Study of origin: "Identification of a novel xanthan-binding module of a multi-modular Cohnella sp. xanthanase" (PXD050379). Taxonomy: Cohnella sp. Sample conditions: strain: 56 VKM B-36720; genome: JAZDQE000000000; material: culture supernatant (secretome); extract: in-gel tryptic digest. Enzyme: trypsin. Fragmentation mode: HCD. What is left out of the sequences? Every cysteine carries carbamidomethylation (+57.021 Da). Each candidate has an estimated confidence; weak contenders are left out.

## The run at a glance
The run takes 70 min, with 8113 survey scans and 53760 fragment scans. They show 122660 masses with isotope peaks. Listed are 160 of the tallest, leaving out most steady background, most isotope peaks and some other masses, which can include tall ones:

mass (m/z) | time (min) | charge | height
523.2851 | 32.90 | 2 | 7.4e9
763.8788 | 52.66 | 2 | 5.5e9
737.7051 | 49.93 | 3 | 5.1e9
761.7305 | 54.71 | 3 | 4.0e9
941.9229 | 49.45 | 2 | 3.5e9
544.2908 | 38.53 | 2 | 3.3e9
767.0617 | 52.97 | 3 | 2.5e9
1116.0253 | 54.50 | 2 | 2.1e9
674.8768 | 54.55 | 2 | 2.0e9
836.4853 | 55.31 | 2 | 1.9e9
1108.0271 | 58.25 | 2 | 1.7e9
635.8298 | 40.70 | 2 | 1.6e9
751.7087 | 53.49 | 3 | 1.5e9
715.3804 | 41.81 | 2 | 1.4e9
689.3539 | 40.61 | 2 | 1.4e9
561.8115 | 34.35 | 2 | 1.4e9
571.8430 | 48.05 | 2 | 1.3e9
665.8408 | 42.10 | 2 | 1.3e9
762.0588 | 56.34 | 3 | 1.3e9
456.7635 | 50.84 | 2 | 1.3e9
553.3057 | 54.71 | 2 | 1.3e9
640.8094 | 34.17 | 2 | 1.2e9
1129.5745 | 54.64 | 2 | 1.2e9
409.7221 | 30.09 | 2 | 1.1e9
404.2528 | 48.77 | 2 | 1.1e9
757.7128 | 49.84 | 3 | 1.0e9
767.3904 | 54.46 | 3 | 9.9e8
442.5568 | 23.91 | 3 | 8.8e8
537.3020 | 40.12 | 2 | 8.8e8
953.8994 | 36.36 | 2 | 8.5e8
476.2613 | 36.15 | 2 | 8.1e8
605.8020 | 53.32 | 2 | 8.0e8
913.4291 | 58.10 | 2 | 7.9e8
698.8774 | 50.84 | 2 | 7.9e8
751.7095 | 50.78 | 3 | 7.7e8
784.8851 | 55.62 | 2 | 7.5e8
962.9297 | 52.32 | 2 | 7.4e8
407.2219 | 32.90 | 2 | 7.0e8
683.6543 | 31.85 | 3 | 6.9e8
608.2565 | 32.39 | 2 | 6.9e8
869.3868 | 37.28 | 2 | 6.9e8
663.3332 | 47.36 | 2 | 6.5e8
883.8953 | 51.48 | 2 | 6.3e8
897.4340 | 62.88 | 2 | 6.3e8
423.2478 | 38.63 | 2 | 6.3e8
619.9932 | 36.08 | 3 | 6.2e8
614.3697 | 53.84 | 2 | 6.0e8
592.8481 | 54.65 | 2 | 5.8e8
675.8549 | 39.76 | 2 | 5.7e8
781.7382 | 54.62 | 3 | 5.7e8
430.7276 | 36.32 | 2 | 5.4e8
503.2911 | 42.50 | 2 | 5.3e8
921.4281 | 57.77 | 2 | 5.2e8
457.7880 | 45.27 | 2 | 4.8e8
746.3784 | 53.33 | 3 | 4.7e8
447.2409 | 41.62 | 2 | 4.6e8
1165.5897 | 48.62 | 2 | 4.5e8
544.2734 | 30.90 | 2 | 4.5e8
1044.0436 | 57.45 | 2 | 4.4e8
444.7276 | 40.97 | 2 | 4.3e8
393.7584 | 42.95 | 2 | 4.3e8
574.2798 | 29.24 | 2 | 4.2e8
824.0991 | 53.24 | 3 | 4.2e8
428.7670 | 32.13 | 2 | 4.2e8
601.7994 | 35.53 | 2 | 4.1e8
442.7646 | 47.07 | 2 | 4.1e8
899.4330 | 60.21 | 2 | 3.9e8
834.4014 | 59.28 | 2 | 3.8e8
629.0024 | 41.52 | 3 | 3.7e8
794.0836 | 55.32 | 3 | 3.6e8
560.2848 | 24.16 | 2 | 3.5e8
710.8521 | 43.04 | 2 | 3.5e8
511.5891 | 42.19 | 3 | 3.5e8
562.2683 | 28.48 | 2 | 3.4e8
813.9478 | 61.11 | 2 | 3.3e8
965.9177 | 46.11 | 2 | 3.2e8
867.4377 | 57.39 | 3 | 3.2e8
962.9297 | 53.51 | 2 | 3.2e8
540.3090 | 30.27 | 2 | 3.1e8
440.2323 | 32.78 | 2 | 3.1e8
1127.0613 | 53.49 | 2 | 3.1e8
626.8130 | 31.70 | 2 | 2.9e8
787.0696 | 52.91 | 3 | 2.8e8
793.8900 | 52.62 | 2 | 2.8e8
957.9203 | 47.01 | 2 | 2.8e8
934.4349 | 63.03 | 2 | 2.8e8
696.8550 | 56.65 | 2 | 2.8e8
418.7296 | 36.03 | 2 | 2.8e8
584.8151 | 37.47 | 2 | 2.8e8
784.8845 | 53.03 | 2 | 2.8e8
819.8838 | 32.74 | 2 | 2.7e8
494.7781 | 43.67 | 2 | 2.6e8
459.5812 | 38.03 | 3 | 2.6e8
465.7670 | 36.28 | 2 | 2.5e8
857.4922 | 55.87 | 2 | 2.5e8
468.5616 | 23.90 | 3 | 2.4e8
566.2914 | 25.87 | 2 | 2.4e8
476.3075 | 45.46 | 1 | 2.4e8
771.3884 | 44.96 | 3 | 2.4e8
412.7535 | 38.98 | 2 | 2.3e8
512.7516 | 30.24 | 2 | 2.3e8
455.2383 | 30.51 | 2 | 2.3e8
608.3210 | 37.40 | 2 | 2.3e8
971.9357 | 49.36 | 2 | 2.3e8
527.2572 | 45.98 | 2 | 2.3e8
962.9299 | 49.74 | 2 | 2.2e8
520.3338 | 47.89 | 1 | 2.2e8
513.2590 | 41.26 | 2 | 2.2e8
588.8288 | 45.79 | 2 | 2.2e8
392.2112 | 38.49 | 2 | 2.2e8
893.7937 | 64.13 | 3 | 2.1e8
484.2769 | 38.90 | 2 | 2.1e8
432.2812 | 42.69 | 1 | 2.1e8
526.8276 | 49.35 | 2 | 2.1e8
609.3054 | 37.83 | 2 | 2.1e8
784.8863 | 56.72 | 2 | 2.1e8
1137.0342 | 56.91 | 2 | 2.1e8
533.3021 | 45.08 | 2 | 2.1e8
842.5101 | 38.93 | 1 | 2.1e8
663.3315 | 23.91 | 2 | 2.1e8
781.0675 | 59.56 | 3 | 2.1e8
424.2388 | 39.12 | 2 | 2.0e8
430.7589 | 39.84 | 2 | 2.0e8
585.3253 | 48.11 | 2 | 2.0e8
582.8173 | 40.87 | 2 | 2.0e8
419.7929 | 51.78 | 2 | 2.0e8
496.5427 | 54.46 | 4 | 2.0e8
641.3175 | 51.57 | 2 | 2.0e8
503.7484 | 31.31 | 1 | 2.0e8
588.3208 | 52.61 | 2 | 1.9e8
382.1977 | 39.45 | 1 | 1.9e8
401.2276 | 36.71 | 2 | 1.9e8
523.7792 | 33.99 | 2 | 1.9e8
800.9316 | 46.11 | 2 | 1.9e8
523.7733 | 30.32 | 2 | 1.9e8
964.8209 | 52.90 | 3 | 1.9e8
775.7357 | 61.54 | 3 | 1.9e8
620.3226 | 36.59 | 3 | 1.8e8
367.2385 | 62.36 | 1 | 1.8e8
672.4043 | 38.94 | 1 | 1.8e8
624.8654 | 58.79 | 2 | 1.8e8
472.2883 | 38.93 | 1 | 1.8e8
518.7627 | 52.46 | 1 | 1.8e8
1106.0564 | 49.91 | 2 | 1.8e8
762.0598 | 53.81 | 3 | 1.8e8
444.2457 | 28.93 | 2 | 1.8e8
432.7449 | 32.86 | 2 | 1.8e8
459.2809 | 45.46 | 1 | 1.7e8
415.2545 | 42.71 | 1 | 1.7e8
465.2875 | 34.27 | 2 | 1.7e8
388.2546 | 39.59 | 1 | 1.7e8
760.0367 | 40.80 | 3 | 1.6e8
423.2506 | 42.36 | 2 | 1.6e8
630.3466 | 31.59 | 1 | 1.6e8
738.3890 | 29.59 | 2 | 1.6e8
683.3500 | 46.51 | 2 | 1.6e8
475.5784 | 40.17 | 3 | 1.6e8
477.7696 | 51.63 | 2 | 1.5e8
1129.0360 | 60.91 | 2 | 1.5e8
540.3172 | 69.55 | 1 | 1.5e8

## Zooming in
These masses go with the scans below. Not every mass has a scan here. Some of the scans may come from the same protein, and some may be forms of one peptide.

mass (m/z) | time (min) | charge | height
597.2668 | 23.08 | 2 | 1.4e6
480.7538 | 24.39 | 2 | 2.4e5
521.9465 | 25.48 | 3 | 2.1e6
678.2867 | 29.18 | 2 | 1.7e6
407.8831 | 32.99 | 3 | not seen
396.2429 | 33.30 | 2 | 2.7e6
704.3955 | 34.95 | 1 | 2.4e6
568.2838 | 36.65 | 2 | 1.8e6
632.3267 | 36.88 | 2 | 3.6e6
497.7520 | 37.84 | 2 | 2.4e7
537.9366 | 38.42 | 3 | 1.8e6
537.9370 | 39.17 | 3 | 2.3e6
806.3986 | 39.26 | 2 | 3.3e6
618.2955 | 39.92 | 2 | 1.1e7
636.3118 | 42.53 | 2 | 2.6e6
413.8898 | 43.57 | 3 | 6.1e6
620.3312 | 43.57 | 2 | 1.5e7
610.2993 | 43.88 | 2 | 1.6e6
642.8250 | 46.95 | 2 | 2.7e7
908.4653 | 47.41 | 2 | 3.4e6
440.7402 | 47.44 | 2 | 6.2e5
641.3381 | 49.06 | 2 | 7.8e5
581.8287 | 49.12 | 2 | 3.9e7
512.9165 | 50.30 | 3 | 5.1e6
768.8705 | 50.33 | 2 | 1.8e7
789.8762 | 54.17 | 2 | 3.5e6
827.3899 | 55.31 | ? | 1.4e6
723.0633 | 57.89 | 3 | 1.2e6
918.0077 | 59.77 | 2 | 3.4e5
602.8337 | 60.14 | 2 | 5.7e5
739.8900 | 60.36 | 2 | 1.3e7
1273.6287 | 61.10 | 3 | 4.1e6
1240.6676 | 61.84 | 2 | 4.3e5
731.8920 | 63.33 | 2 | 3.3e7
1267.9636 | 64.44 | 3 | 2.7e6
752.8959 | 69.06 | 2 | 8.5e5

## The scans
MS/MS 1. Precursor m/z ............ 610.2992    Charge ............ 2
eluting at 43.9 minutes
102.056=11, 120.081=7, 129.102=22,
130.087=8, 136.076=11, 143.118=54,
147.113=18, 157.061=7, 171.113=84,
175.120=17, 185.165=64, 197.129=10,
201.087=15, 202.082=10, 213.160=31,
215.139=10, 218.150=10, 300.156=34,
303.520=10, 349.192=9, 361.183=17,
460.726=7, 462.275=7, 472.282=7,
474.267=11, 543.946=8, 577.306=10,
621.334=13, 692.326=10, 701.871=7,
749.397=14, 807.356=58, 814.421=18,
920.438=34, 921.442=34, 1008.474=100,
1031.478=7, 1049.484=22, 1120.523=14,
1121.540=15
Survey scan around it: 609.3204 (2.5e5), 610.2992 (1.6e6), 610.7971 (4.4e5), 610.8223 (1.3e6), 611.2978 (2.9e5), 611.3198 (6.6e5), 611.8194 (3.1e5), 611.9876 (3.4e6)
Leading candidate: VAELDDDLMAK
Conf.: 99%
Matched peaks: y1+ 147.113, y2+ 218.150, y3+ 349.192, y4+ 462.275, y5+ 577.306, y6+ 692.326, y7+ 807.356, y8+ 920.438, y8++ 460.726, y9+ 1049.484, y10+ 1120.523, b2+ 171.113, b3+ 300.156, y1-H2O+ 129.102, y1-NH3+ 130.087, y9-H2O+ 1031.478, a2+ 143.118, AE internal 201.087, imm E 102.056, y8+ 13C 921.442

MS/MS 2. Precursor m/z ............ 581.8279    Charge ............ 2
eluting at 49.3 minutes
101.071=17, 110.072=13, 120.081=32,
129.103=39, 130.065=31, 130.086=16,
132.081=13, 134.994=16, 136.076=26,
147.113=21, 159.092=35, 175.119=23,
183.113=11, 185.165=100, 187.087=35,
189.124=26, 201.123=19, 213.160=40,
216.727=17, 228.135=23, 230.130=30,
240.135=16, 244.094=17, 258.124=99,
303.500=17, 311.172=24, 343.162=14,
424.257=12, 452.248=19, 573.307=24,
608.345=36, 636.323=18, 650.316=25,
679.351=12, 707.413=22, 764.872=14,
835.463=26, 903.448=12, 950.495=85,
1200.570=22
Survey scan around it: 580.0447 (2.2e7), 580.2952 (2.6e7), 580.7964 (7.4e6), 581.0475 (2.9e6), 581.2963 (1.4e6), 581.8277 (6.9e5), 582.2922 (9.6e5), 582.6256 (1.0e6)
Leading candidate: VLDGAVGVFSAK
Conf.: 99%
Matched peaks: y1+ 147.113, y4+ 452.248, y6+ 608.345, y7+ 707.413, y9+ 835.463, y10+ 950.495, b2+ 213.160, y1-H2O+ 129.103, y1-NH3+ 130.086, y2-NH3+ 201.123, a2+ 185.165, parent-NH3++ 573.307, GAV internal 228.135, DGA internal 244.094, DGAV internal 343.162, imm F 120.081

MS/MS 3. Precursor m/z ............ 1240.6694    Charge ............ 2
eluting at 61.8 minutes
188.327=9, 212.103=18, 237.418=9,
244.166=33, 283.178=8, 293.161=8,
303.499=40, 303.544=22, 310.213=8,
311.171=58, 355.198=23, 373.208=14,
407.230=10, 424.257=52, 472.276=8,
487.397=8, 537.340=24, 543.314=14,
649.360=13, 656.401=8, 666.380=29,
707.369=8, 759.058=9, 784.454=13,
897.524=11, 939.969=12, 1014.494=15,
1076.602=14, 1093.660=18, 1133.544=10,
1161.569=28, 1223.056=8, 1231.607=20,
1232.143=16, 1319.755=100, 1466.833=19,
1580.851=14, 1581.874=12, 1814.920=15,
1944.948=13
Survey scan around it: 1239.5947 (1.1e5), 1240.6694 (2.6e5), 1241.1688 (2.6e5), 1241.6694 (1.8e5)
Leading candidate: NPVILESM(ox)NFPEPVIQLAVEPK
Conf.: 90%
Matched peaks: y2+ 244.166, y3+ 373.208, y4+ 472.276, y5+ 543.314, y6+ 656.401, y7+ 784.454, y10+ 1093.660, y12+ 1319.755, y13+ 1466.833, y14+ 1580.851, y16+ 1814.920, b2+ 212.103, b3+ 311.171, b4+ 424.257, b5+ 537.340, b6+ 666.380, b9+ 1014.494, b10+ 1161.569, y3-H2O+ 355.198, b3-H2O+ 293.161, b4-NH3+ 407.230, b6-NH3+ 649.360, a3+ 283.178, parent-NH3++ 1232.143, PVI internal 310.213

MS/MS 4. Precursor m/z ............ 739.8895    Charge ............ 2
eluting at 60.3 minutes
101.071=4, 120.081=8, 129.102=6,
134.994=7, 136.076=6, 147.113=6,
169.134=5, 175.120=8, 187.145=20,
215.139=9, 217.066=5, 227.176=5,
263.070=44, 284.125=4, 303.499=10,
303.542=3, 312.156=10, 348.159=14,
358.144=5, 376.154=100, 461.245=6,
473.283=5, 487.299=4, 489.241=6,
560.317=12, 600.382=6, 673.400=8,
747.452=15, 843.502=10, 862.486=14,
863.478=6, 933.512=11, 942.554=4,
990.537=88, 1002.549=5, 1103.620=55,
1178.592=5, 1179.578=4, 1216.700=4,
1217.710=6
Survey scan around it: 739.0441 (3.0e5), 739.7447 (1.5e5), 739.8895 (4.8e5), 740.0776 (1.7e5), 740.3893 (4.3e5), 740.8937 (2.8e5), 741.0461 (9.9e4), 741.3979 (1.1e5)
Leading candidate: M(ox)DIIGADFLNVVR
Conf.: 99%
Matched peaks: y1+ 175.120, y4+ 487.299, y5+ 600.382, y6+ 747.452, y7+ 862.486, y8+ 933.512, y9+ 990.537, y10+ 1103.620, y11+ 1216.700, b2+ 263.070, b3+ 376.154, b4+ 489.241, b3-CH4SO+ 312.156, b3-H2O+ 358.144, a3+ 348.159, a4+ 461.245, II internal 227.176, imm F 120.081, y11+ 13C 1217.710

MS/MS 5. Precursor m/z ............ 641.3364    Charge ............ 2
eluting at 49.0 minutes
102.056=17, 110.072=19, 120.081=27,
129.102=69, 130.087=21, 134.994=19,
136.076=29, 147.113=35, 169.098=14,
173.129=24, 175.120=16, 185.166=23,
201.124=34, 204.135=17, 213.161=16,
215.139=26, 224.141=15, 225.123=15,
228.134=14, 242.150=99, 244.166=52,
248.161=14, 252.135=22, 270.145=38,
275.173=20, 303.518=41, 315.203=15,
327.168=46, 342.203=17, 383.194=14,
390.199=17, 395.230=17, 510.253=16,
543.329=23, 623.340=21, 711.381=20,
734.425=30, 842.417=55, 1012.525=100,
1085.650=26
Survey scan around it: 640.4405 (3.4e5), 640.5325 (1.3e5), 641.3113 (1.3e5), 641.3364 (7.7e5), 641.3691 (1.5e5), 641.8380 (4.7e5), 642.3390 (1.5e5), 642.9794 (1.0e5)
Leading candidate: (ac)-NIGIMAHIDAGK
Conf.: 80%
Matched peaks: y1+ 147.113, y2+ 204.135, y3+ 275.173, y4+ 390.199, y7+ 711.381, y8+ 842.417, y10+ 1012.525, b2+ 270.145, b3+ 327.168, y1-H2O+ 129.102, y1-NH3+ 130.087, b2-H2O+ 252.135, a2+ 242.150, imm H 110.072

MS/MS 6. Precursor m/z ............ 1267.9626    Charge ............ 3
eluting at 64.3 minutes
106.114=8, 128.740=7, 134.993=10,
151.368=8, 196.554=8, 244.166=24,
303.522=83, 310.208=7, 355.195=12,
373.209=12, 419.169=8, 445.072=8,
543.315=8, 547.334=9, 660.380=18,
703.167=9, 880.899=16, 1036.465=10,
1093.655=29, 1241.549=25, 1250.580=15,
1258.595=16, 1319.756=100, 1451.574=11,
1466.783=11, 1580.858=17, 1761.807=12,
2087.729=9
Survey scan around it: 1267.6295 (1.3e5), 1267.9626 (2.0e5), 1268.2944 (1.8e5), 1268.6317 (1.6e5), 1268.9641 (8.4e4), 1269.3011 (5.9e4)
Leading candidate: DTTTGDTLCDEKNPVILESMNFPEPVIQLAVEPK selected as M+1
Conf.: 90%
Matched peaks: y2+ 244.166, y3+ 373.209, y5+ 543.315, y10+ 1093.655, y10++ 547.334, y12+ 1319.756, y12++ 660.380, y14+ 1580.858, b4+ 419.169, b13+ 1451.574, b16++ 880.899, b22++ 1241.549, y3-H2O+ 355.195, b19-H2O++ 1036.465

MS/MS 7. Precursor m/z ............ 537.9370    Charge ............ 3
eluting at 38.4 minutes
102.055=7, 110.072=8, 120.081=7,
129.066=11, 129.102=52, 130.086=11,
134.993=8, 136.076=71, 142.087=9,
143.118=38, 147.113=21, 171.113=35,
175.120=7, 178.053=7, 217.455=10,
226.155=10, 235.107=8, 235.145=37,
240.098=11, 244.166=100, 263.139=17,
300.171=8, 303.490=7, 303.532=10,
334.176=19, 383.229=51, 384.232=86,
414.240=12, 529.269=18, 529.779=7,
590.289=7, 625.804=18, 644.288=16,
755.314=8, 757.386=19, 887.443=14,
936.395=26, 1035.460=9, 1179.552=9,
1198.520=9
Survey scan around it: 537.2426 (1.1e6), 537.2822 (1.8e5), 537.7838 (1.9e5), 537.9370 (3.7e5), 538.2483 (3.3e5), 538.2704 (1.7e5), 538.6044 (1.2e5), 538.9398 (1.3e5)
Leading candidate: VAYVYEDDLGKDPK
Conf.: 90%
Matched peaks: y1+ 147.113, y2+ 244.166, y8+ 887.443, y10+ 1179.552, b2+ 171.113, b3+ 334.176, y1-H2O+ 129.102, y1-NH3+ 130.086, y2-H2O+ 226.155, y4-H2O++ 235.145, a2+ 143.118, AY internal 235.107, YV internal 263.139, imm E 102.055, imm Y 136.076

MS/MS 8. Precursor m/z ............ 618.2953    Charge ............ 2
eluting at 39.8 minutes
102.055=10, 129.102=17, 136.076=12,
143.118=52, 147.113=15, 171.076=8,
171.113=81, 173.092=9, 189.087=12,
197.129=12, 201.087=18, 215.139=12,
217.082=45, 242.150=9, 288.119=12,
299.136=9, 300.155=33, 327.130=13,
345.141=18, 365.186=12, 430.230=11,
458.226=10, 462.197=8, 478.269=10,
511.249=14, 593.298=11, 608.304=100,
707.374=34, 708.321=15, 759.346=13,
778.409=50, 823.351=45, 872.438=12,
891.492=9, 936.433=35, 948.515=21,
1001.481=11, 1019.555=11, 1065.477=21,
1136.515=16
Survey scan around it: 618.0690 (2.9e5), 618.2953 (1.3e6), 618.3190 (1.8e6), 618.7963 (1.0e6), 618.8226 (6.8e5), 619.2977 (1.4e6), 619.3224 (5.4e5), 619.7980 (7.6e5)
Against scan 1, the neutral mass is about 15.99 Da heavier. Shared peaks include that scan's b2+, b3+ and y1+. Moved by the same mass: that scan's y3+ to 365.186, y4+ to 478.269, y5+ to 593.298, y6+ to 708.321, y7+ to 823.351.
Leading candidate: VAELDDDLM(ox)AK
Conf.: 99%
Matched peaks: y1+ 147.113, y3+ 365.186, y4+ 478.269, y5+ 593.298, y6+ 708.321, y7+ 823.351, y8+ 936.433, y9+ 1065.477, y10+ 1136.515, b2+ 171.113, b3+ 300.155, y1-H2O+ 129.102, y8-CH4SO+ 872.438, y9-CH4SO+ 1001.481, a2+ 143.118, imm E 102.055

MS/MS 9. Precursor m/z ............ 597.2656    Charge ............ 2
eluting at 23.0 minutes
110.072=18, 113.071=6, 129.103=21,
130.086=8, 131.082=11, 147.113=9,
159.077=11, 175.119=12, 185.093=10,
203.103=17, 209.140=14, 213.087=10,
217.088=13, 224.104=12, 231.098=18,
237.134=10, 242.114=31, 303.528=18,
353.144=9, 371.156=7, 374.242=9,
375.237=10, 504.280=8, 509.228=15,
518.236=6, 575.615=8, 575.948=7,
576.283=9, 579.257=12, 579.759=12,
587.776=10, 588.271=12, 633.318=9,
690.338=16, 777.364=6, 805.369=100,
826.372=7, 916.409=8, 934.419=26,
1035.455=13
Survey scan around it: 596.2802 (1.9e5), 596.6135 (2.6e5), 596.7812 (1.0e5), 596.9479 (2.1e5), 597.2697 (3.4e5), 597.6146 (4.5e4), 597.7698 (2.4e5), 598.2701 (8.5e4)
Leading candidate: GTTEDGEETVR
Conf.: 90%
Matched peaks: y1+ 175.119, y3+ 375.237, y4+ 504.280, y5+ 633.318, y6+ 690.338, y7+ 805.369, y8+ 934.419, y9+ 1035.455, y9++ 518.236, b2+ 159.077, y8-H2O+ 916.409, y9-H2O++ 509.228, b3-H2O+ 242.114, b4-H2O+ 371.156, a2+ 131.082, parent-H2O++ 588.271, TT-H2O internal 185.093, TT internal 203.103, TE-H2O internal 213.087, TE internal 231.098

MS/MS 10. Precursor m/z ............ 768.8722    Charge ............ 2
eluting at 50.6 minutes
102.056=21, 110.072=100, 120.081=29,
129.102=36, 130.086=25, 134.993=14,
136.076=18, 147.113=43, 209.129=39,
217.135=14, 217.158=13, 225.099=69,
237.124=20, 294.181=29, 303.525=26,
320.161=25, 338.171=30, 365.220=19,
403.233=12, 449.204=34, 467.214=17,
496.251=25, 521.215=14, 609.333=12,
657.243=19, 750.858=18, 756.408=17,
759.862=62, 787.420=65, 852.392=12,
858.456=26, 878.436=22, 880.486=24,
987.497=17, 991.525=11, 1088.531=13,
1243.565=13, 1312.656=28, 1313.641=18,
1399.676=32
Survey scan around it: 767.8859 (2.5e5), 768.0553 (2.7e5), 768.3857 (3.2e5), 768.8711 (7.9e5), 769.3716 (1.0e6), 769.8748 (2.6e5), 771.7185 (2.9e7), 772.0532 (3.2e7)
Leading candidate: HSSDTEPFSALAFK
Conf.: 90%
Matched peaks: y1+ 147.113, y2+ 294.181, y3+ 365.220, y8+ 880.486, y12+ 1312.656, y13+ 1399.676, b2+ 225.099, b6+ 657.243, b12+ 1243.565, y1-H2O+ 129.102, y1-NH3+ 130.086, y9-H2O+ 991.525, b10-H2O++ 521.215, parent-H2O++ 759.862, ALAF internal 403.233, imm E 102.056, imm H 110.072, imm F 120.081

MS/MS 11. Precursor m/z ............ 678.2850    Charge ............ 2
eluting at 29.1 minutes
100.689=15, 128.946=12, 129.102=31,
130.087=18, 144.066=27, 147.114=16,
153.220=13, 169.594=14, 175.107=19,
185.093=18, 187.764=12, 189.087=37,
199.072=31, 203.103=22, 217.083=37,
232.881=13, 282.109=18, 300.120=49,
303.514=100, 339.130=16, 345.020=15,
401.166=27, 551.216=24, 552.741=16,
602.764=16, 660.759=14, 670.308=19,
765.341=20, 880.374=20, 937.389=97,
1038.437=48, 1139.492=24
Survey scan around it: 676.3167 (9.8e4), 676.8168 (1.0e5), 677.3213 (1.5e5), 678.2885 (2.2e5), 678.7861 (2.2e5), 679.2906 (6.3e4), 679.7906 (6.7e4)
Leading candidate: DTTTGDTLCDEK
Conf.: 99%
Matched peaks: y1+ 147.114, y4+ 551.216, y6+ 765.341, y7+ 880.374, y8+ 937.389, y9+ 1038.437, y10+ 1139.492, b2+ 217.083, y1-H2O+ 129.102, y1-NH3+ 130.087, b2-H2O+ 199.072, b3-H2O+ 300.120, b4-H2O+ 401.166, a2+ 189.087, TT-CO internal 175.107, TT-H2O internal 185.093, TT internal 203.103

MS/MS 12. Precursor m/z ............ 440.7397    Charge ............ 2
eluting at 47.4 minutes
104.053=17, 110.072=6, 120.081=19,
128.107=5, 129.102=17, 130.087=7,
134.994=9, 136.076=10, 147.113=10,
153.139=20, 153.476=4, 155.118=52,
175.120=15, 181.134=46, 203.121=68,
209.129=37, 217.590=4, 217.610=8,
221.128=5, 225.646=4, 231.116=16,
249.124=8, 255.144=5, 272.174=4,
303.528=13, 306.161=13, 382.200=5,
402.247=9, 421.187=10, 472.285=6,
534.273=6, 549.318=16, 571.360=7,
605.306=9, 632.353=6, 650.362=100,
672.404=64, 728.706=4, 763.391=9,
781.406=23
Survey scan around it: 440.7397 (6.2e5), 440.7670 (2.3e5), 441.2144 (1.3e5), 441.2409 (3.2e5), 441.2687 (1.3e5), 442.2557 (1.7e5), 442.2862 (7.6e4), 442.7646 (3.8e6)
Leading candidate: VMTFNLR
Conf.: 99%
Matched peaks: y1+ 175.120, y3+ 402.247, y4+ 549.318, y5+ 650.362, y6+ 781.406, b2+ 231.116, y5-H2O+ 632.353, y6-H2O+ 763.391, y6-H2O++ 382.200, a2+ 203.121, TF-CO internal 221.128, TF internal 249.124, imm M 104.053, imm F 120.081

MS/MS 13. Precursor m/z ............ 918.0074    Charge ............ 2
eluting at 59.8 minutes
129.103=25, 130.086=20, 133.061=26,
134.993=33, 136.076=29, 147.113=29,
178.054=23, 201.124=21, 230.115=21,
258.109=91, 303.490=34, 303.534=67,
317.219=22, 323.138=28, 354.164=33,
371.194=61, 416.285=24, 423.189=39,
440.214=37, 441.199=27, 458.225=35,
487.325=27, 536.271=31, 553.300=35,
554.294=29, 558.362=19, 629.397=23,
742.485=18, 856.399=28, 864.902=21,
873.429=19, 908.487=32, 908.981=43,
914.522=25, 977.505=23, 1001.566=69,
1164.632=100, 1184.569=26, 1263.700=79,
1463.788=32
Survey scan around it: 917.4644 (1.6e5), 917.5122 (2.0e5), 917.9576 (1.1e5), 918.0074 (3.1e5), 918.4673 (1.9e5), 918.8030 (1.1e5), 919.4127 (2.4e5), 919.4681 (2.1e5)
Leading candidate: QEISIVYSGDIAAAVGLK selected as M+1
Conf.: 99%
Matched peaks: y1+ 147.113, y3+ 317.219, y4+ 416.285, y5+ 487.325, y6+ 558.362, y7+ 629.397, y8+ 742.485, y10+ 914.522, y11+ 1001.566, y12+ 1164.632, y13+ 1263.700, b2+ 258.109, b3+ 371.194, b4+ 458.225, b9+ 977.505, y1-H2O+ 129.103, y1-NH3+ 130.086, b3-NH3+ 354.164, b4-H2O+ 440.214, b4-NH3+ 441.199, b5-H2O+ 553.300, a2+ 230.115, parent-H2O++ 908.487, parent-NH3++ 908.981, IS internal 201.124, imm Y 136.076

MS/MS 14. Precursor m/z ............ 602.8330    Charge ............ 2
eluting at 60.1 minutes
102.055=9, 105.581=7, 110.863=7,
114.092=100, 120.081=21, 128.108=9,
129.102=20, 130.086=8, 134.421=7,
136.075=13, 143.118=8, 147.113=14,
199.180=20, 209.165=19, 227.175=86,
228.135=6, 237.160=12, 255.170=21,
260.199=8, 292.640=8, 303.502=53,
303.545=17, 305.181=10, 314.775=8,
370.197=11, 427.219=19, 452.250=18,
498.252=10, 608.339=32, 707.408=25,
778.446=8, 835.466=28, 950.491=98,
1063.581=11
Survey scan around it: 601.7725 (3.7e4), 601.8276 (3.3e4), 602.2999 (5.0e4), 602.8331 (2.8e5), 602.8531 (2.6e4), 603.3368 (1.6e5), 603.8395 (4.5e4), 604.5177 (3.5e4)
Relative to scan 2, the neutral mass is about 42.01 Da heavier. The peaks in common include scan 2's y1+, y4+, y6+, y7+, y9+ and y10+. Moved by the same mass: scan 2's b2+ to 255.170.
Leading candidate: (ac)-VLDGAVGVFSAK
Conf.: 85%
Matched peaks: y1+ 147.113, y3+ 305.181, y4+ 452.250, y6+ 608.339, y7+ 707.408, y8+ 778.446, y9+ 835.466, y10+ 950.491, y11+ 1063.581, b2+ 255.170, b3+ 370.197, b4+ 427.219, b5+ 498.252, y1-H2O+ 129.102, y1-NH3+ 130.086, b2-H2O+ 237.160, a1+ 114.092, a2+ 227.175, GAV internal 228.135, imm F 120.081

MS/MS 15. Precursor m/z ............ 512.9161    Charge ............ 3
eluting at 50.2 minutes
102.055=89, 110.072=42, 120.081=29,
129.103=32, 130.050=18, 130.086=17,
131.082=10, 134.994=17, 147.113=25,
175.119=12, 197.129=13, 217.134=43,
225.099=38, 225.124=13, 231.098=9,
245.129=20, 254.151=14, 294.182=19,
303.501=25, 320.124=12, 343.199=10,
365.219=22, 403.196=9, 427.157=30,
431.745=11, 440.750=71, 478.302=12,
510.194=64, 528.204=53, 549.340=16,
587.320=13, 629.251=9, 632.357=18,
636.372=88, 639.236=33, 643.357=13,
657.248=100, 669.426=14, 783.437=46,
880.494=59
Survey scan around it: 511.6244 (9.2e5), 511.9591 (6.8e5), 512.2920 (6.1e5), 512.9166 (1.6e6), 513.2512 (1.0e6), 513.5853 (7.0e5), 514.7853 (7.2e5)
The same neutral mass as scan 10, in a different charge state and at about the same time. Shared peaks include scan 10's b2+, b6+, y1+, y2+, y3+ and y8+.
Leading candidate: HSSDTEPFSALAFK
Conf.: 99%
Matched peaks: y1+ 147.113, y2+ 294.182, y3+ 365.219, y4+ 478.302, y5+ 549.340, y6+ 636.372, y7+ 783.437, y8+ 880.494, y8++ 440.750, b2+ 225.099, b4+ 427.157, b5+ 528.204, b6+ 657.248, y1-H2O+ 129.103, y1-NH3+ 130.086, y8-H2O++ 431.745, b5-H2O+ 510.194, b6-H2O+ 639.236, b6-H2O++ 320.124, a6+ 629.251, PF-CO internal 217.134, TE internal 231.098, PF internal 245.129, SALA internal 343.199, PFSA internal 403.196, PFSALA internal 587.320, imm E 102.055, imm H 110.072, imm F 120.081

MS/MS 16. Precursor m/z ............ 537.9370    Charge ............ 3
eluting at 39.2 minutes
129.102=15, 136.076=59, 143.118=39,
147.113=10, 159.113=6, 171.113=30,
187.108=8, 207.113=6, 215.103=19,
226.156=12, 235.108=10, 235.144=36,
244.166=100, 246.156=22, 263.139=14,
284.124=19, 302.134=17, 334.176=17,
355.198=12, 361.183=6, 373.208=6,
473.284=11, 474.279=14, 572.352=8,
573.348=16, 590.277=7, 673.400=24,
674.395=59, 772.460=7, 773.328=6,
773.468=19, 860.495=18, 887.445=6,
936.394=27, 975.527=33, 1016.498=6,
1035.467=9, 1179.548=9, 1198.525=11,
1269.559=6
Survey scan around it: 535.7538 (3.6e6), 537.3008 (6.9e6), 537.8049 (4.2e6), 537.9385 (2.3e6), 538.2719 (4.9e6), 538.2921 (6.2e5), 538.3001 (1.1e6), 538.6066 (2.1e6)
The same precursor as scan 7. Recurring here: that scan's b2+, b3+, y1+, y2+, y8+ and y10+.
Leading candidate: VAYVYEDDLGKDPK
Conf.: 99%
Matched peaks: y1+ 147.113, y2+ 244.166, y8+ 887.445, y9+ 1016.498, y10+ 1179.548, y10++ 590.277, b2+ 171.113, b3+ 334.176, y1-H2O+ 129.102, y2-H2O+ 226.156, y4-H2O++ 235.144, a2+ 143.118, AY-CO internal 207.113, AY internal 235.108, YV internal 263.139, imm Y 136.076

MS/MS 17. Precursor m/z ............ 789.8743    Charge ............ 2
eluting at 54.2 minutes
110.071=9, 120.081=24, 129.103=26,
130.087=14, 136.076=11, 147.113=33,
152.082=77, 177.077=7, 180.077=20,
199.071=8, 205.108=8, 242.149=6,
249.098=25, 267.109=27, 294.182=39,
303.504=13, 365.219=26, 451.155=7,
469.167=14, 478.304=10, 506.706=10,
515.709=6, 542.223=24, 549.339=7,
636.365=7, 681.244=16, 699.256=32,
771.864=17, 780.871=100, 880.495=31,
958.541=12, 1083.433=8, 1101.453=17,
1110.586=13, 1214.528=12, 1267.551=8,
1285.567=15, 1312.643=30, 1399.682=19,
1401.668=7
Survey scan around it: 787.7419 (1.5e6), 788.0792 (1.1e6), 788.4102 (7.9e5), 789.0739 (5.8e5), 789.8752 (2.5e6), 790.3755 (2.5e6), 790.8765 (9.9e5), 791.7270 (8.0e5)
Relative to scan 10, the neutral mass is about 42.00 Da heavier. The peaks in common include scan 10's y1+, y2+, y3+, y8+, y12+ and y13+. Moved by the same mass: that scan's b2+ to 267.109, b6+ to 699.256, b12+ to 1285.567.
Leading candidate: (ac)-HSSDTEPFSALAFK
Conf.: 80%
Matched peaks: y1+ 147.113, y2+ 294.182, y3+ 365.219, y4+ 478.304, y5+ 549.339, y6+ 636.365, y8+ 880.495, y10+ 1110.586, y12+ 1312.643, y13+ 1399.682, b1+ 180.077, b2+ 267.109, b4+ 469.167, b6+ 699.256, b9++ 515.709, b10+ 1101.453, b11+ 1214.528, b12+ 1285.567, y1-H2O+ 129.103, y1-NH3+ 130.087, b2-H2O+ 249.098, b4-H2O+ 451.155, b6-H2O+ 681.244, b9-H2O++ 506.706, b10-H2O+ 1083.433, b10-H2O++ 542.223, b12-H2O+ 1267.551, a1+ 152.082, parent-H2O++ 780.871, imm H 110.071, imm F 120.081

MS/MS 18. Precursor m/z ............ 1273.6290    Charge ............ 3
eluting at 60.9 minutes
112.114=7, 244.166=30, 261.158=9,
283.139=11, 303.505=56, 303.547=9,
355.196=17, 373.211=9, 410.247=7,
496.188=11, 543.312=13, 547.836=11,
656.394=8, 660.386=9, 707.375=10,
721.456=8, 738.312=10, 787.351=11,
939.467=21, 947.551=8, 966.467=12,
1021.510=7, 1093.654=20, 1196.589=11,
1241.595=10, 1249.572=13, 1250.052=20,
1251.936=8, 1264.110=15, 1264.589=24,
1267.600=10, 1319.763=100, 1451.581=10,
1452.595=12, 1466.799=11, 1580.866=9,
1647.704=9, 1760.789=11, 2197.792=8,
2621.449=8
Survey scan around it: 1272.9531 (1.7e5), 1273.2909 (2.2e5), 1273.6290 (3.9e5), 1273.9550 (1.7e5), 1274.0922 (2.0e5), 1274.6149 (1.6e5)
Leading candidate: DTTTGDTLCDEKNPVILESM(ox)NFPEPVIQLAVEPK selected as M+2
Conf.: 90%
Matched peaks: y2+ 244.166, y3+ 373.211, y5+ 543.312, y6+ 656.394, y10+ 1093.654, y12+ 1319.763, y12++ 660.386, y13+ 1466.799, y14+ 1580.866, b13+ 1451.581, b15+ 1647.704, b16+ 1760.789, b22++ 1249.572, y3-H2O+ 355.196, b8-H2O+ 787.351, SM(ox)NF internal 496.188, b13+ 13C 1452.595

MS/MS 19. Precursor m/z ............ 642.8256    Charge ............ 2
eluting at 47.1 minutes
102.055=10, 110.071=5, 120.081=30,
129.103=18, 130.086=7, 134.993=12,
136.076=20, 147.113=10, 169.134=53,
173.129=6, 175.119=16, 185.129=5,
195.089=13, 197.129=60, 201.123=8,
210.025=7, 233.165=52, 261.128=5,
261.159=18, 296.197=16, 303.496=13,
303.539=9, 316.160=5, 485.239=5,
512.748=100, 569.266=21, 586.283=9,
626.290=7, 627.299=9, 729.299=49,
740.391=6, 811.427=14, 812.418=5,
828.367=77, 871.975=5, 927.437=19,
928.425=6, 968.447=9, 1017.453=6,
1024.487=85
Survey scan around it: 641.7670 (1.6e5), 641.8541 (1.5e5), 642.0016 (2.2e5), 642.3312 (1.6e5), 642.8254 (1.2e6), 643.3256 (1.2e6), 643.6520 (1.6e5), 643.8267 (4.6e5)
Leading candidate: IFPVVCGSSYR
Conf.: 99%
Matched peaks: y1+ 175.119, y5+ 569.266, y6+ 729.299, y7+ 828.367, y8+ 927.437, y9+ 1024.487, y9++ 512.748, y10++ 586.283, b2+ 261.159, a2+ 233.165, PV-CO internal 169.134, PV internal 197.129, PVV internal 296.197, imm F 120.081, imm Y 136.076

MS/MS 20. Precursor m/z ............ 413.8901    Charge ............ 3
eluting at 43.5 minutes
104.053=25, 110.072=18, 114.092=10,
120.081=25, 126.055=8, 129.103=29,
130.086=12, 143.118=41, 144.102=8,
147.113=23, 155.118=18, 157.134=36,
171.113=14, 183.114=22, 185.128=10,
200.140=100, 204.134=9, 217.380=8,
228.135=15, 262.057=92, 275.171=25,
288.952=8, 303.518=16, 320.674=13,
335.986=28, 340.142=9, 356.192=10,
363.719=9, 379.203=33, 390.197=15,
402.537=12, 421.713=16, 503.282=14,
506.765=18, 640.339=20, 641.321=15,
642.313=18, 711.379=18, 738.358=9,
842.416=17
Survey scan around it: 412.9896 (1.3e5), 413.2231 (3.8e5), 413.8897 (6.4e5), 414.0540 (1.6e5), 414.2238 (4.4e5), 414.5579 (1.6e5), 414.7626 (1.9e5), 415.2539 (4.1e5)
Leading candidate: NIGIMAHIDAGK
Conf.: 99%
Matched peaks: y1+ 147.113, y2+ 204.134, y3+ 275.171, y4+ 390.197, y5+ 503.282, y6+ 640.339, y6++ 320.674, y7+ 711.379, y7++ 356.192, y8+ 842.416, y8++ 421.713, y10++ 506.765, b2+ 228.135, y1-H2O+ 129.103, y1-NH3+ 130.086, a2+ 200.140, IG-CO internal 143.118, IG internal 171.113, MAH internal 340.142, imm M 104.053, imm H 110.072

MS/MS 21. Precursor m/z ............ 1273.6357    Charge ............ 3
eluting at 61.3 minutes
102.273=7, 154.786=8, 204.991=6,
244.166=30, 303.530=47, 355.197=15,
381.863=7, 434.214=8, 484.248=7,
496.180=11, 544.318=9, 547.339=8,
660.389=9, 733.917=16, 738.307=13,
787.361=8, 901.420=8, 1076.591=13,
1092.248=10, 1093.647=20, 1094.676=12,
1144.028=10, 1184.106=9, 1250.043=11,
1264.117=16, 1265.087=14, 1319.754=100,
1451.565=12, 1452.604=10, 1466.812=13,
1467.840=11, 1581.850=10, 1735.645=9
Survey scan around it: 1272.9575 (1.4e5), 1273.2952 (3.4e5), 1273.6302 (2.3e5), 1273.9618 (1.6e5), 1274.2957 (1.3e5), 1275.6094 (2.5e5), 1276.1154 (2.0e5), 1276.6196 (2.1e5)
Leading candidate: DTTTGDTLCDEKNPVILESM(ox)NFPEPVIQLAVEPK selected as M+2
Conf.: 30%
Competing matches: DTTTGDTLCDEKNPVILESM(ox)N(deam)FPEPVIQLAVEPK selected as M+1 20%; DTTTGDTLCDEKN(deam)PVILESM(ox)NFPEPVIQLAVEPK selected as M+1 10%
Matched peaks (best match): y2+ 244.166, y10+ 1093.647, y10++ 547.339, y12+ 1319.754, y12++ 660.389, y13+ 1466.812, y13++ 733.917, y3-H2O+ 355.197, y19-H2O++ 1076.591, b8-H2O+ 787.361

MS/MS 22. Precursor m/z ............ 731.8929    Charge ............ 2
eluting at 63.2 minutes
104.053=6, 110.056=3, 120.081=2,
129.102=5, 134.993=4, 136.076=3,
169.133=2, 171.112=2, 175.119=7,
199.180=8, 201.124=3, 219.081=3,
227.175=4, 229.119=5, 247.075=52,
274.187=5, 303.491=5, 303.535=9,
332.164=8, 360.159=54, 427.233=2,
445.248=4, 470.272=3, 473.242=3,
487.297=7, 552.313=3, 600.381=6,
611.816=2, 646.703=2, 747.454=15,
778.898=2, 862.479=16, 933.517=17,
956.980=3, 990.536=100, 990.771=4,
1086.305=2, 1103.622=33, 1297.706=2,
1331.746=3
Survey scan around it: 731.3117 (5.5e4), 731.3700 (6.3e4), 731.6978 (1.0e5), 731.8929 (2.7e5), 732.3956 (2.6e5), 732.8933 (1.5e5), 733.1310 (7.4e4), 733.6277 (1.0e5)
Compared with scan 4, the neutral mass is about 15.99 Da lighter. Recurring here: scan 4's y1+, y4+, y5+, y6+, y7+, y8+, y9+ and y10+. Moved by the same mass: that scan's b2+ to 247.075, b3+ to 360.159, b4+ to 473.242.
Leading candidate: MDIIGADFLNVVR
Conf.: 99%
Matched peaks: y1+ 175.119, y2+ 274.187, y4+ 487.297, y5+ 600.381, y6+ 747.454, y7+ 862.479, y8+ 933.517, y9+ 990.536, y10+ 1103.622, y10++ 552.313, y12+ 1331.746, b2+ 247.075, b3+ 360.159, b4+ 473.242, y4-NH3+ 470.272, a2+ 219.081, a3+ 332.164, a4+ 445.248, IG internal 171.112, II-CO internal 199.180, DI-CO internal 201.124, II internal 227.175, DI internal 229.119, imm M 104.053, imm F 120.081

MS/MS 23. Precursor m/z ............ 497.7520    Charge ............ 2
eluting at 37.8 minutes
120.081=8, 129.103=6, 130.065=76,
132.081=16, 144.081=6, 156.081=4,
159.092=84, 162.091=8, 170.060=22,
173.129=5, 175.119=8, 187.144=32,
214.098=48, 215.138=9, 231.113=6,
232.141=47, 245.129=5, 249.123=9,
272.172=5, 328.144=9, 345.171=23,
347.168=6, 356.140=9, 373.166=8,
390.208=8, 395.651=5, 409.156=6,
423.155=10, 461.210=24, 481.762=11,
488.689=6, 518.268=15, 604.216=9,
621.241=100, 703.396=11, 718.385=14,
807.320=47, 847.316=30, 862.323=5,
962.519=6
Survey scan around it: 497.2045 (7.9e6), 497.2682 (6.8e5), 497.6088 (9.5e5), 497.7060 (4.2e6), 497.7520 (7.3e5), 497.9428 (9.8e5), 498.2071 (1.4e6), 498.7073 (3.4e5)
Leading candidate: EFSLQNTR
Conf.: 90%
Matched peaks: y1+ 175.119, y3+ 390.208, y4+ 518.268, y6+ 718.385, a2+ 249.123, imm F 120.081

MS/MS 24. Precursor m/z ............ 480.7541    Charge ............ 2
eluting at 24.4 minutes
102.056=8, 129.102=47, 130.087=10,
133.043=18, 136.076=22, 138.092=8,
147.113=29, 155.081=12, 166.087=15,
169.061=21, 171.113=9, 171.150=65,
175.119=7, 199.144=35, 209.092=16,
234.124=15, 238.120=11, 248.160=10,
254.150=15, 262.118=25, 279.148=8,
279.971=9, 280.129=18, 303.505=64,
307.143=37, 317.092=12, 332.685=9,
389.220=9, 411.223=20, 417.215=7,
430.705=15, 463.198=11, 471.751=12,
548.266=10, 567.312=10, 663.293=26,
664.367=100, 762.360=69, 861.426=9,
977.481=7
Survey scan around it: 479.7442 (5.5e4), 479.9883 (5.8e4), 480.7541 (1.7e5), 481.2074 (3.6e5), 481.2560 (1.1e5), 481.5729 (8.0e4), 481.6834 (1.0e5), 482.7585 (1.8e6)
Leading candidate: VVVDQDSAK
Conf.: 95%
Matched peaks: y1+ 147.113, y5+ 548.266, y6+ 663.293, y7+ 762.360, y8+ 861.426, b2+ 199.144, y1-H2O+ 129.102, y1-NH3+ 130.087, a2+ 171.150, parent-H2O++ 471.751

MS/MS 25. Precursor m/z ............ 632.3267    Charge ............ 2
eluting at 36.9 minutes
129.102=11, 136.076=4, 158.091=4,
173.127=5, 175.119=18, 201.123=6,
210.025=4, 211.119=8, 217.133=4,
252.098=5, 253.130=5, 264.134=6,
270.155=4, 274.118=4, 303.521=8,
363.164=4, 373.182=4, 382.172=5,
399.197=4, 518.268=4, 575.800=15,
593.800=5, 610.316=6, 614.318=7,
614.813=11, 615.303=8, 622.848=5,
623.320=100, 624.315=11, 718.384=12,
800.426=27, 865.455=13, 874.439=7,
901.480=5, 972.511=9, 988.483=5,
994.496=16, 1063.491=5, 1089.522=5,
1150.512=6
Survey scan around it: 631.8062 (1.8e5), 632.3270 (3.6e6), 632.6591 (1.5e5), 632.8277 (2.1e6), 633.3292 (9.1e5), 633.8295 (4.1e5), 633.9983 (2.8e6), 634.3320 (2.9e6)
Compared with scan 23, the neutral mass is about 269.15 Da heavier. The peaks in common include that scan's y1+, y4+ and y6+.
Leading candidate: (ac)-AREFSLQNTR
Conf.: 99%
Matched peaks: y1+ 175.119, y4+ 518.268, y6+ 718.384, y7+ 865.455, y8+ 994.496, y9++ 575.800, b2+ 270.155, b3+ 399.197, b7+ 874.439, b8+ 988.483, b9+ 1089.522, y1-NH3+ 158.091, y3-NH3+ 373.182, y5-NH3+ 614.318, b2-NH3+ 253.130, b3-NH3+ 382.172, parent-H2O++ 623.320, SL-CO internal 173.127, SL internal 201.123

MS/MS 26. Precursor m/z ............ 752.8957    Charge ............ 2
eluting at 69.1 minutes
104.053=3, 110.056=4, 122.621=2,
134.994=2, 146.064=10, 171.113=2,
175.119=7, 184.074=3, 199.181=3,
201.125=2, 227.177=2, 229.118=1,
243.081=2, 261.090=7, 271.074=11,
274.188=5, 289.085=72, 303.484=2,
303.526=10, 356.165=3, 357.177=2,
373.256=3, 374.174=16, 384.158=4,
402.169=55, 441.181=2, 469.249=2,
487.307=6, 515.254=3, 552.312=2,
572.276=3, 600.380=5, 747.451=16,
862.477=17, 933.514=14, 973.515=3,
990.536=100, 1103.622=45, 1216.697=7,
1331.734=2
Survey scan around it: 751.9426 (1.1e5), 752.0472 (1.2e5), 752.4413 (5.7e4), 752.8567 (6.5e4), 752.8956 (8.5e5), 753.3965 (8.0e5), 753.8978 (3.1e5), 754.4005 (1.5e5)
Against scan 22, the neutral mass is about 42.01 Da heavier. Recurring here: scan 22's y5+, y6+, y7+, y8+, y9+, y10+, y10++ and y12+. Moved by the same mass: scan 22's b2+ to 289.085, b3+ to 402.169, b4+ to 515.254.
Leading candidate: (ac)-MDIIGADFLNVVR
Conf.: 75%
Matched peaks: y1+ 175.119, y2+ 274.188, y3+ 373.256, y5+ 600.380, y6+ 747.451, y7+ 862.477, y8+ 933.514, y9+ 990.536, y10+ 1103.622, y10++ 552.312, y11+ 1216.697, y12+ 1331.734, b2+ 289.085, b3+ 402.169, b4+ 515.254, b5+ 572.276, y9-NH3+ 973.515, b2-H2O+ 271.074, b3-H2O+ 384.158, a1+ 146.064, a2+ 261.090, a3+ 374.174, IG internal 171.113, II-CO internal 199.181, DI-CO internal 201.125, II internal 227.177, DI internal 229.118, IGAD internal 357.177, imm M 104.053

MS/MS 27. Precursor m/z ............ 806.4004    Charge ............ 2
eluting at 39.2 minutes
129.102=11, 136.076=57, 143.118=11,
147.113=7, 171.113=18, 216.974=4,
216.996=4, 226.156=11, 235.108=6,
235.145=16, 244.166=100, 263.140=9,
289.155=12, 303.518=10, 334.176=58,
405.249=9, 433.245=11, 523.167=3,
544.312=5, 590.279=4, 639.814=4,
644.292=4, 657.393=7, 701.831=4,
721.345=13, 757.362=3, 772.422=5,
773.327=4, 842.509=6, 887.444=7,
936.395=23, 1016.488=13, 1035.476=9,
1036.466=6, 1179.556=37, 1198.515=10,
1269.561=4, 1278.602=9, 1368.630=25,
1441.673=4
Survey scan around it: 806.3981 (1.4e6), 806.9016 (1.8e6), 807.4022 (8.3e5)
Same neutral mass as scan 7, at another charge. Shared peaks include that scan's b2+, b3+, y1+, y2+, y8+ and y10+.
Leading candidate: VAYVYEDDLGKDPK
Conf.: 99%
Matched peaks: y1+ 147.113, y2+ 244.166, y5+ 544.312, y6+ 657.393, y7+ 772.422, y8+ 887.444, y9+ 1016.488, y10+ 1179.556, y10++ 590.279, y11++ 639.814, y12+ 1441.673, y12++ 721.345, b2+ 171.113, b3+ 334.176, b4+ 433.245, b12+ 1368.630, y1-H2O+ 129.102, y2-H2O+ 226.156, a2+ 143.118, a4+ 405.249, AY internal 235.108, YV-CO internal 235.145, YV internal 263.140, YEDD internal 523.167, imm Y 136.076

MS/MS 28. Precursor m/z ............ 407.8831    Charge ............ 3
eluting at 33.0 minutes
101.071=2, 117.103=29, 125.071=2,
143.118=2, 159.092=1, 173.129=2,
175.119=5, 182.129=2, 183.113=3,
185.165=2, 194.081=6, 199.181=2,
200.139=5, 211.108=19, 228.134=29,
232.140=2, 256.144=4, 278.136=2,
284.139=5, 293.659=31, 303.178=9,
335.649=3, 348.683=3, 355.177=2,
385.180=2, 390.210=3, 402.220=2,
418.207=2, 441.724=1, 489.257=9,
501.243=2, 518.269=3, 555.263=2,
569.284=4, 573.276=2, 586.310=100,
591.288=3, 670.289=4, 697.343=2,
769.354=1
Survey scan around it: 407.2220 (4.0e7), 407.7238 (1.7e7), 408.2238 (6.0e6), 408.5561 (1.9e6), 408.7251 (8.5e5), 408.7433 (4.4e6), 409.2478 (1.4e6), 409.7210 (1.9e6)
Relative to scan 23, this peptide measures about 227.14 Da heavier. The peaks in common include that scan's y1+, y3+ and y4+.
Leading candidate: AREFSLQNTR
Conf.: 90%
Matched peaks: y1+ 175.119, y3+ 390.210, y4+ 518.269, b5+ 591.288, y4-NH3+ 501.243, b5-H2O+ 573.276, imm Q 101.071
Probable second peptide in the scan: QVILVDHNER [z=3] - b2+ 228.134, y3+ 418.207, y4+ 555.263, y5+ 670.289, y6+ 769.354

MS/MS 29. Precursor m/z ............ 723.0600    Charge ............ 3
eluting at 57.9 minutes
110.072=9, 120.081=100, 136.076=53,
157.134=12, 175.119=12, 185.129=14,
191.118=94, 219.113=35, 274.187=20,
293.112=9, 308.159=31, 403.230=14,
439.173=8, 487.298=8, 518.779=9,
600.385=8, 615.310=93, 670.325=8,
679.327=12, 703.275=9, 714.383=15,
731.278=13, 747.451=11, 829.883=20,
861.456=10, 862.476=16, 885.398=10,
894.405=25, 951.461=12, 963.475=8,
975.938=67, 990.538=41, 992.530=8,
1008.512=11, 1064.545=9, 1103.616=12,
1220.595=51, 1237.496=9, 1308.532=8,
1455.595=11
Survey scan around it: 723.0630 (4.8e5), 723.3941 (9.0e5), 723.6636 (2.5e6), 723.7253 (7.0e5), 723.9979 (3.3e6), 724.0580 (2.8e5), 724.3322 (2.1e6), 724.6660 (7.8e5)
Relative to scan 4, this peptide measures about 688.39 Da heavier. Recurring here: that scan's y1+, y4+, y5+, y6+, y7+, y9+ and y10+. Moved by the same mass: that scan's b2+ to 951.461 (b8+ here), b3+ to 1064.545 (b9+ here).
Leading candidate: IAYVNKM(ox)DIIGADFLNVVR
Conf.: 99%
Matched peaks: y1+ 175.119, y2+ 274.187, y4+ 487.298, y5+ 600.385, y6+ 747.451, y7+ 862.476, y9+ 990.538, y10+ 1103.616, b2+ 185.129, b8+ 951.461, b9+ 1064.545, a2+ 157.134, imm F 120.081, imm Y 136.076

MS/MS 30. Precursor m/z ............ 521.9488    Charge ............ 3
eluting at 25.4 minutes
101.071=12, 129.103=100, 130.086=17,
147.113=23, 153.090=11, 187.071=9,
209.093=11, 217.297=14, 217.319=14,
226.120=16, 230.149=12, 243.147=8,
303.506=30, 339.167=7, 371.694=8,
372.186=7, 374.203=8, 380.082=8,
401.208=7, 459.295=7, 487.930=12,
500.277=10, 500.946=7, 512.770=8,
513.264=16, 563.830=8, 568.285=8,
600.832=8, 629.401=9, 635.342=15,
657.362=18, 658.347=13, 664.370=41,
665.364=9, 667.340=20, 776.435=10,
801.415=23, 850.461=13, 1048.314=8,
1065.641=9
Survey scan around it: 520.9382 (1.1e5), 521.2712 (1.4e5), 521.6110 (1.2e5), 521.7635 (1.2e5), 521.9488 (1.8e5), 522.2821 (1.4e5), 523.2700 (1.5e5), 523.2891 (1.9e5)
Leading candidate: TKADQDKM(ox)GIALQK selected as M+1
Conf.: 90%
Matched peaks: y1+ 147.113, y4+ 459.295, y6+ 629.401, y7+ 776.435, y12++ 667.340, y13+++ 487.930, b2+ 230.149, y1-H2O+ 129.103, y1-NH3+ 130.086, y12-CH4SO++ 635.342, y12-H2O++ 658.347, parent-CH4SO+++ 500.277, imm Q 101.071

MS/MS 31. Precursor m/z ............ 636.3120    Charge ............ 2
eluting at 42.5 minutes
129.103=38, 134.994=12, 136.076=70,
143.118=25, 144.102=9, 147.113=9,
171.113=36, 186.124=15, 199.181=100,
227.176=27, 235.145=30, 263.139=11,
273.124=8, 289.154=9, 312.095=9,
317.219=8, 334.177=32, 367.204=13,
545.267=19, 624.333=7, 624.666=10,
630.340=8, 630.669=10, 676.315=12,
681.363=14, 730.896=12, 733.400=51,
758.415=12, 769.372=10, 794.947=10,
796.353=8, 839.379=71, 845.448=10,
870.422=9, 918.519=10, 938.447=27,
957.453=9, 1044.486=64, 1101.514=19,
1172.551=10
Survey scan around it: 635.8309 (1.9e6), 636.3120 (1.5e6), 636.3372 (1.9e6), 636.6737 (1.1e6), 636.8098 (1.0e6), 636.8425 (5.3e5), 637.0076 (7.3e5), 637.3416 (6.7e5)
Against scan 27, this peptide measures about 340.18 Da lighter. The peaks in common include that scan's b2+, b3+ and y1+. Shifted by that mass: that scan's y6+ to 317.219 (y3+ here), y9+ to 676.315 (y6+ here), y10+ to 839.379 (y7+ here), y12+ to 1101.514 (y9+ here).
Leading candidate: VAYVYEDDLGK
Conf.: 99%
Matched peaks: y1+ 147.113, y3+ 317.219, y6+ 676.315, y7+ 839.379, y8+ 938.447, y9+ 1101.514, y10+ 1172.551, b2+ 171.113, b3+ 334.177, y1-H2O+ 129.103, y2-H2O+ 186.124, a2+ 143.118, imm Y 136.076

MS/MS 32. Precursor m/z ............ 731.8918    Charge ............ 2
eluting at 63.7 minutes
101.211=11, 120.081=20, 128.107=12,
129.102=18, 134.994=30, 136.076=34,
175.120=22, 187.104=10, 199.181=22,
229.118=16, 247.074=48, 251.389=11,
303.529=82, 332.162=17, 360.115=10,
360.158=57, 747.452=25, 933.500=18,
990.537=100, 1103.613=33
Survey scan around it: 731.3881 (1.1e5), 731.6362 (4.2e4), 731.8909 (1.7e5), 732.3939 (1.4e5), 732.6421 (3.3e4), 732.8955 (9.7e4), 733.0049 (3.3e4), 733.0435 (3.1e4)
The same precursor as scan 22 and at about the same time. The peaks in common include scan 22's b2+, b3+, y1+, y6+, y8+, y9+ and y10+.
Leading candidate: MDIIGADFLNVVR
Conf.: 99%
Matched peaks: y1+ 175.120, y6+ 747.452, y8+ 933.500, y9+ 990.537, y10+ 1103.613, b2+ 247.074, b3+ 360.158, a3+ 332.162, DI internal 229.118, imm F 120.081

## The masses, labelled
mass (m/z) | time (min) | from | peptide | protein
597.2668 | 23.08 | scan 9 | GTTEDGEETVR | fusA
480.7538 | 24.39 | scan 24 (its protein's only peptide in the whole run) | VVVDQDSAK | Iron-sulfur cluster assembly accessory protein (A0ABT6TBS1) (rests on one peptide)
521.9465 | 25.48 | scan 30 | TKADQDKM(ox)GIALQK selected as M+1 | fusA
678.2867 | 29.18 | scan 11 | DTTTGDTLCDEK | fusA
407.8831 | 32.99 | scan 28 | AREFSLQNTR | fusA
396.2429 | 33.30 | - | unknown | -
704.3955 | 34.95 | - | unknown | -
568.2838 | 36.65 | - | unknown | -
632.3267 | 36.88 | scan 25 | (ac)-AREFSLQNTR | fusA
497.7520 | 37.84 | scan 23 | EFSLQNTR | fusA
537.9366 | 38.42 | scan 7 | VAYVYEDDLGKDPK | fusA
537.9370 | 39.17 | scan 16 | VAYVYEDDLGKDPK | fusA
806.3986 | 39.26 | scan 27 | VAYVYEDDLGKDPK | fusA
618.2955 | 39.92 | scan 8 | VAELDDDLM(ox)AK | fusA
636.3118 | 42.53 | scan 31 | VAYVYEDDLGK | fusA
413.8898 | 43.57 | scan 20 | NIGIMAHIDAGK | fusA
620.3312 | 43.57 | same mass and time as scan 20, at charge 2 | NIGIMAHIDAGK | fusA
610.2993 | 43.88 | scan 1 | VAELDDDLMAK | fusA
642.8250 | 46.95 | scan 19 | IFPVVCGSSYR | fusA
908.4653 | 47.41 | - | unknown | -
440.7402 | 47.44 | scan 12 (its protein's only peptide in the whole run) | VMTFNLR | Endonuclease/exonuclease/phosphatase family protein (A0ABT6TSP7) (rests on one peptide)
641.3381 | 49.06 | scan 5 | (ac)-NIGIMAHIDAGK (uncertain) | fusA, if the peptide is right
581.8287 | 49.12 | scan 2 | VLDGAVGVFSAK | fusA
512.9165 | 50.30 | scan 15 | HSSDTEPFSALAFK | fusA
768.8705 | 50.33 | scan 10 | HSSDTEPFSALAFK | fusA
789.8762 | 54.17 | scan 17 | (ac)-HSSDTEPFSALAFK (uncertain) | fusA, if the peptide is right
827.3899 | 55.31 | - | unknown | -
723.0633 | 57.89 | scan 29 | IAYVNKM(ox)DIIGADFLNVVR | fusA
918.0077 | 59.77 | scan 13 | QEISIVYSGDIAAAVGLK selected as M+1 | fusA
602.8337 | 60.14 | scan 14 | (ac)-VLDGAVGVFSAK | fusA
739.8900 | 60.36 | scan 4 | M(ox)DIIGADFLNVVR | fusA
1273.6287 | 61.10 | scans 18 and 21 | DTTTGDTLCDEKNPVILESM(ox)NFPEPVIQLAVEPK selected as M+2 | fusA
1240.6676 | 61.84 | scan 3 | NPVILESM(ox)NFPEPVIQLAVEPK | fusA
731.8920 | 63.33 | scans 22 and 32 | MDIIGADFLNVVR | fusA
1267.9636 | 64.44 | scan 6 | DTTTGDTLCDEKNPVILESMNFPEPVIQLAVEPK selected as M+1 | fusA
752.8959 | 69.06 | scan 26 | (ac)-MDIIGADFLNVVR (uncertain) | fusA, if the peptide is right

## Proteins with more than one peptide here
- Scans 1, 2, 3, 4, 6, 7, 8, 9, 10, 11, 13, 14, 15, 16, 18, 19, 20, 22, 23, 25, 27, 28, 29, 30, 31 and 32: 17 peptides of Elongation factor G (fusA, A0ABT6T972, Cohnella hashimotonis). These scans cover residues 2-23, 98-109, 131-149, 182-195, 218-228, 253-263, 289-313 and 362-427 of its 691 residues. Scans 5, 17, 21 and 26 may belong here too.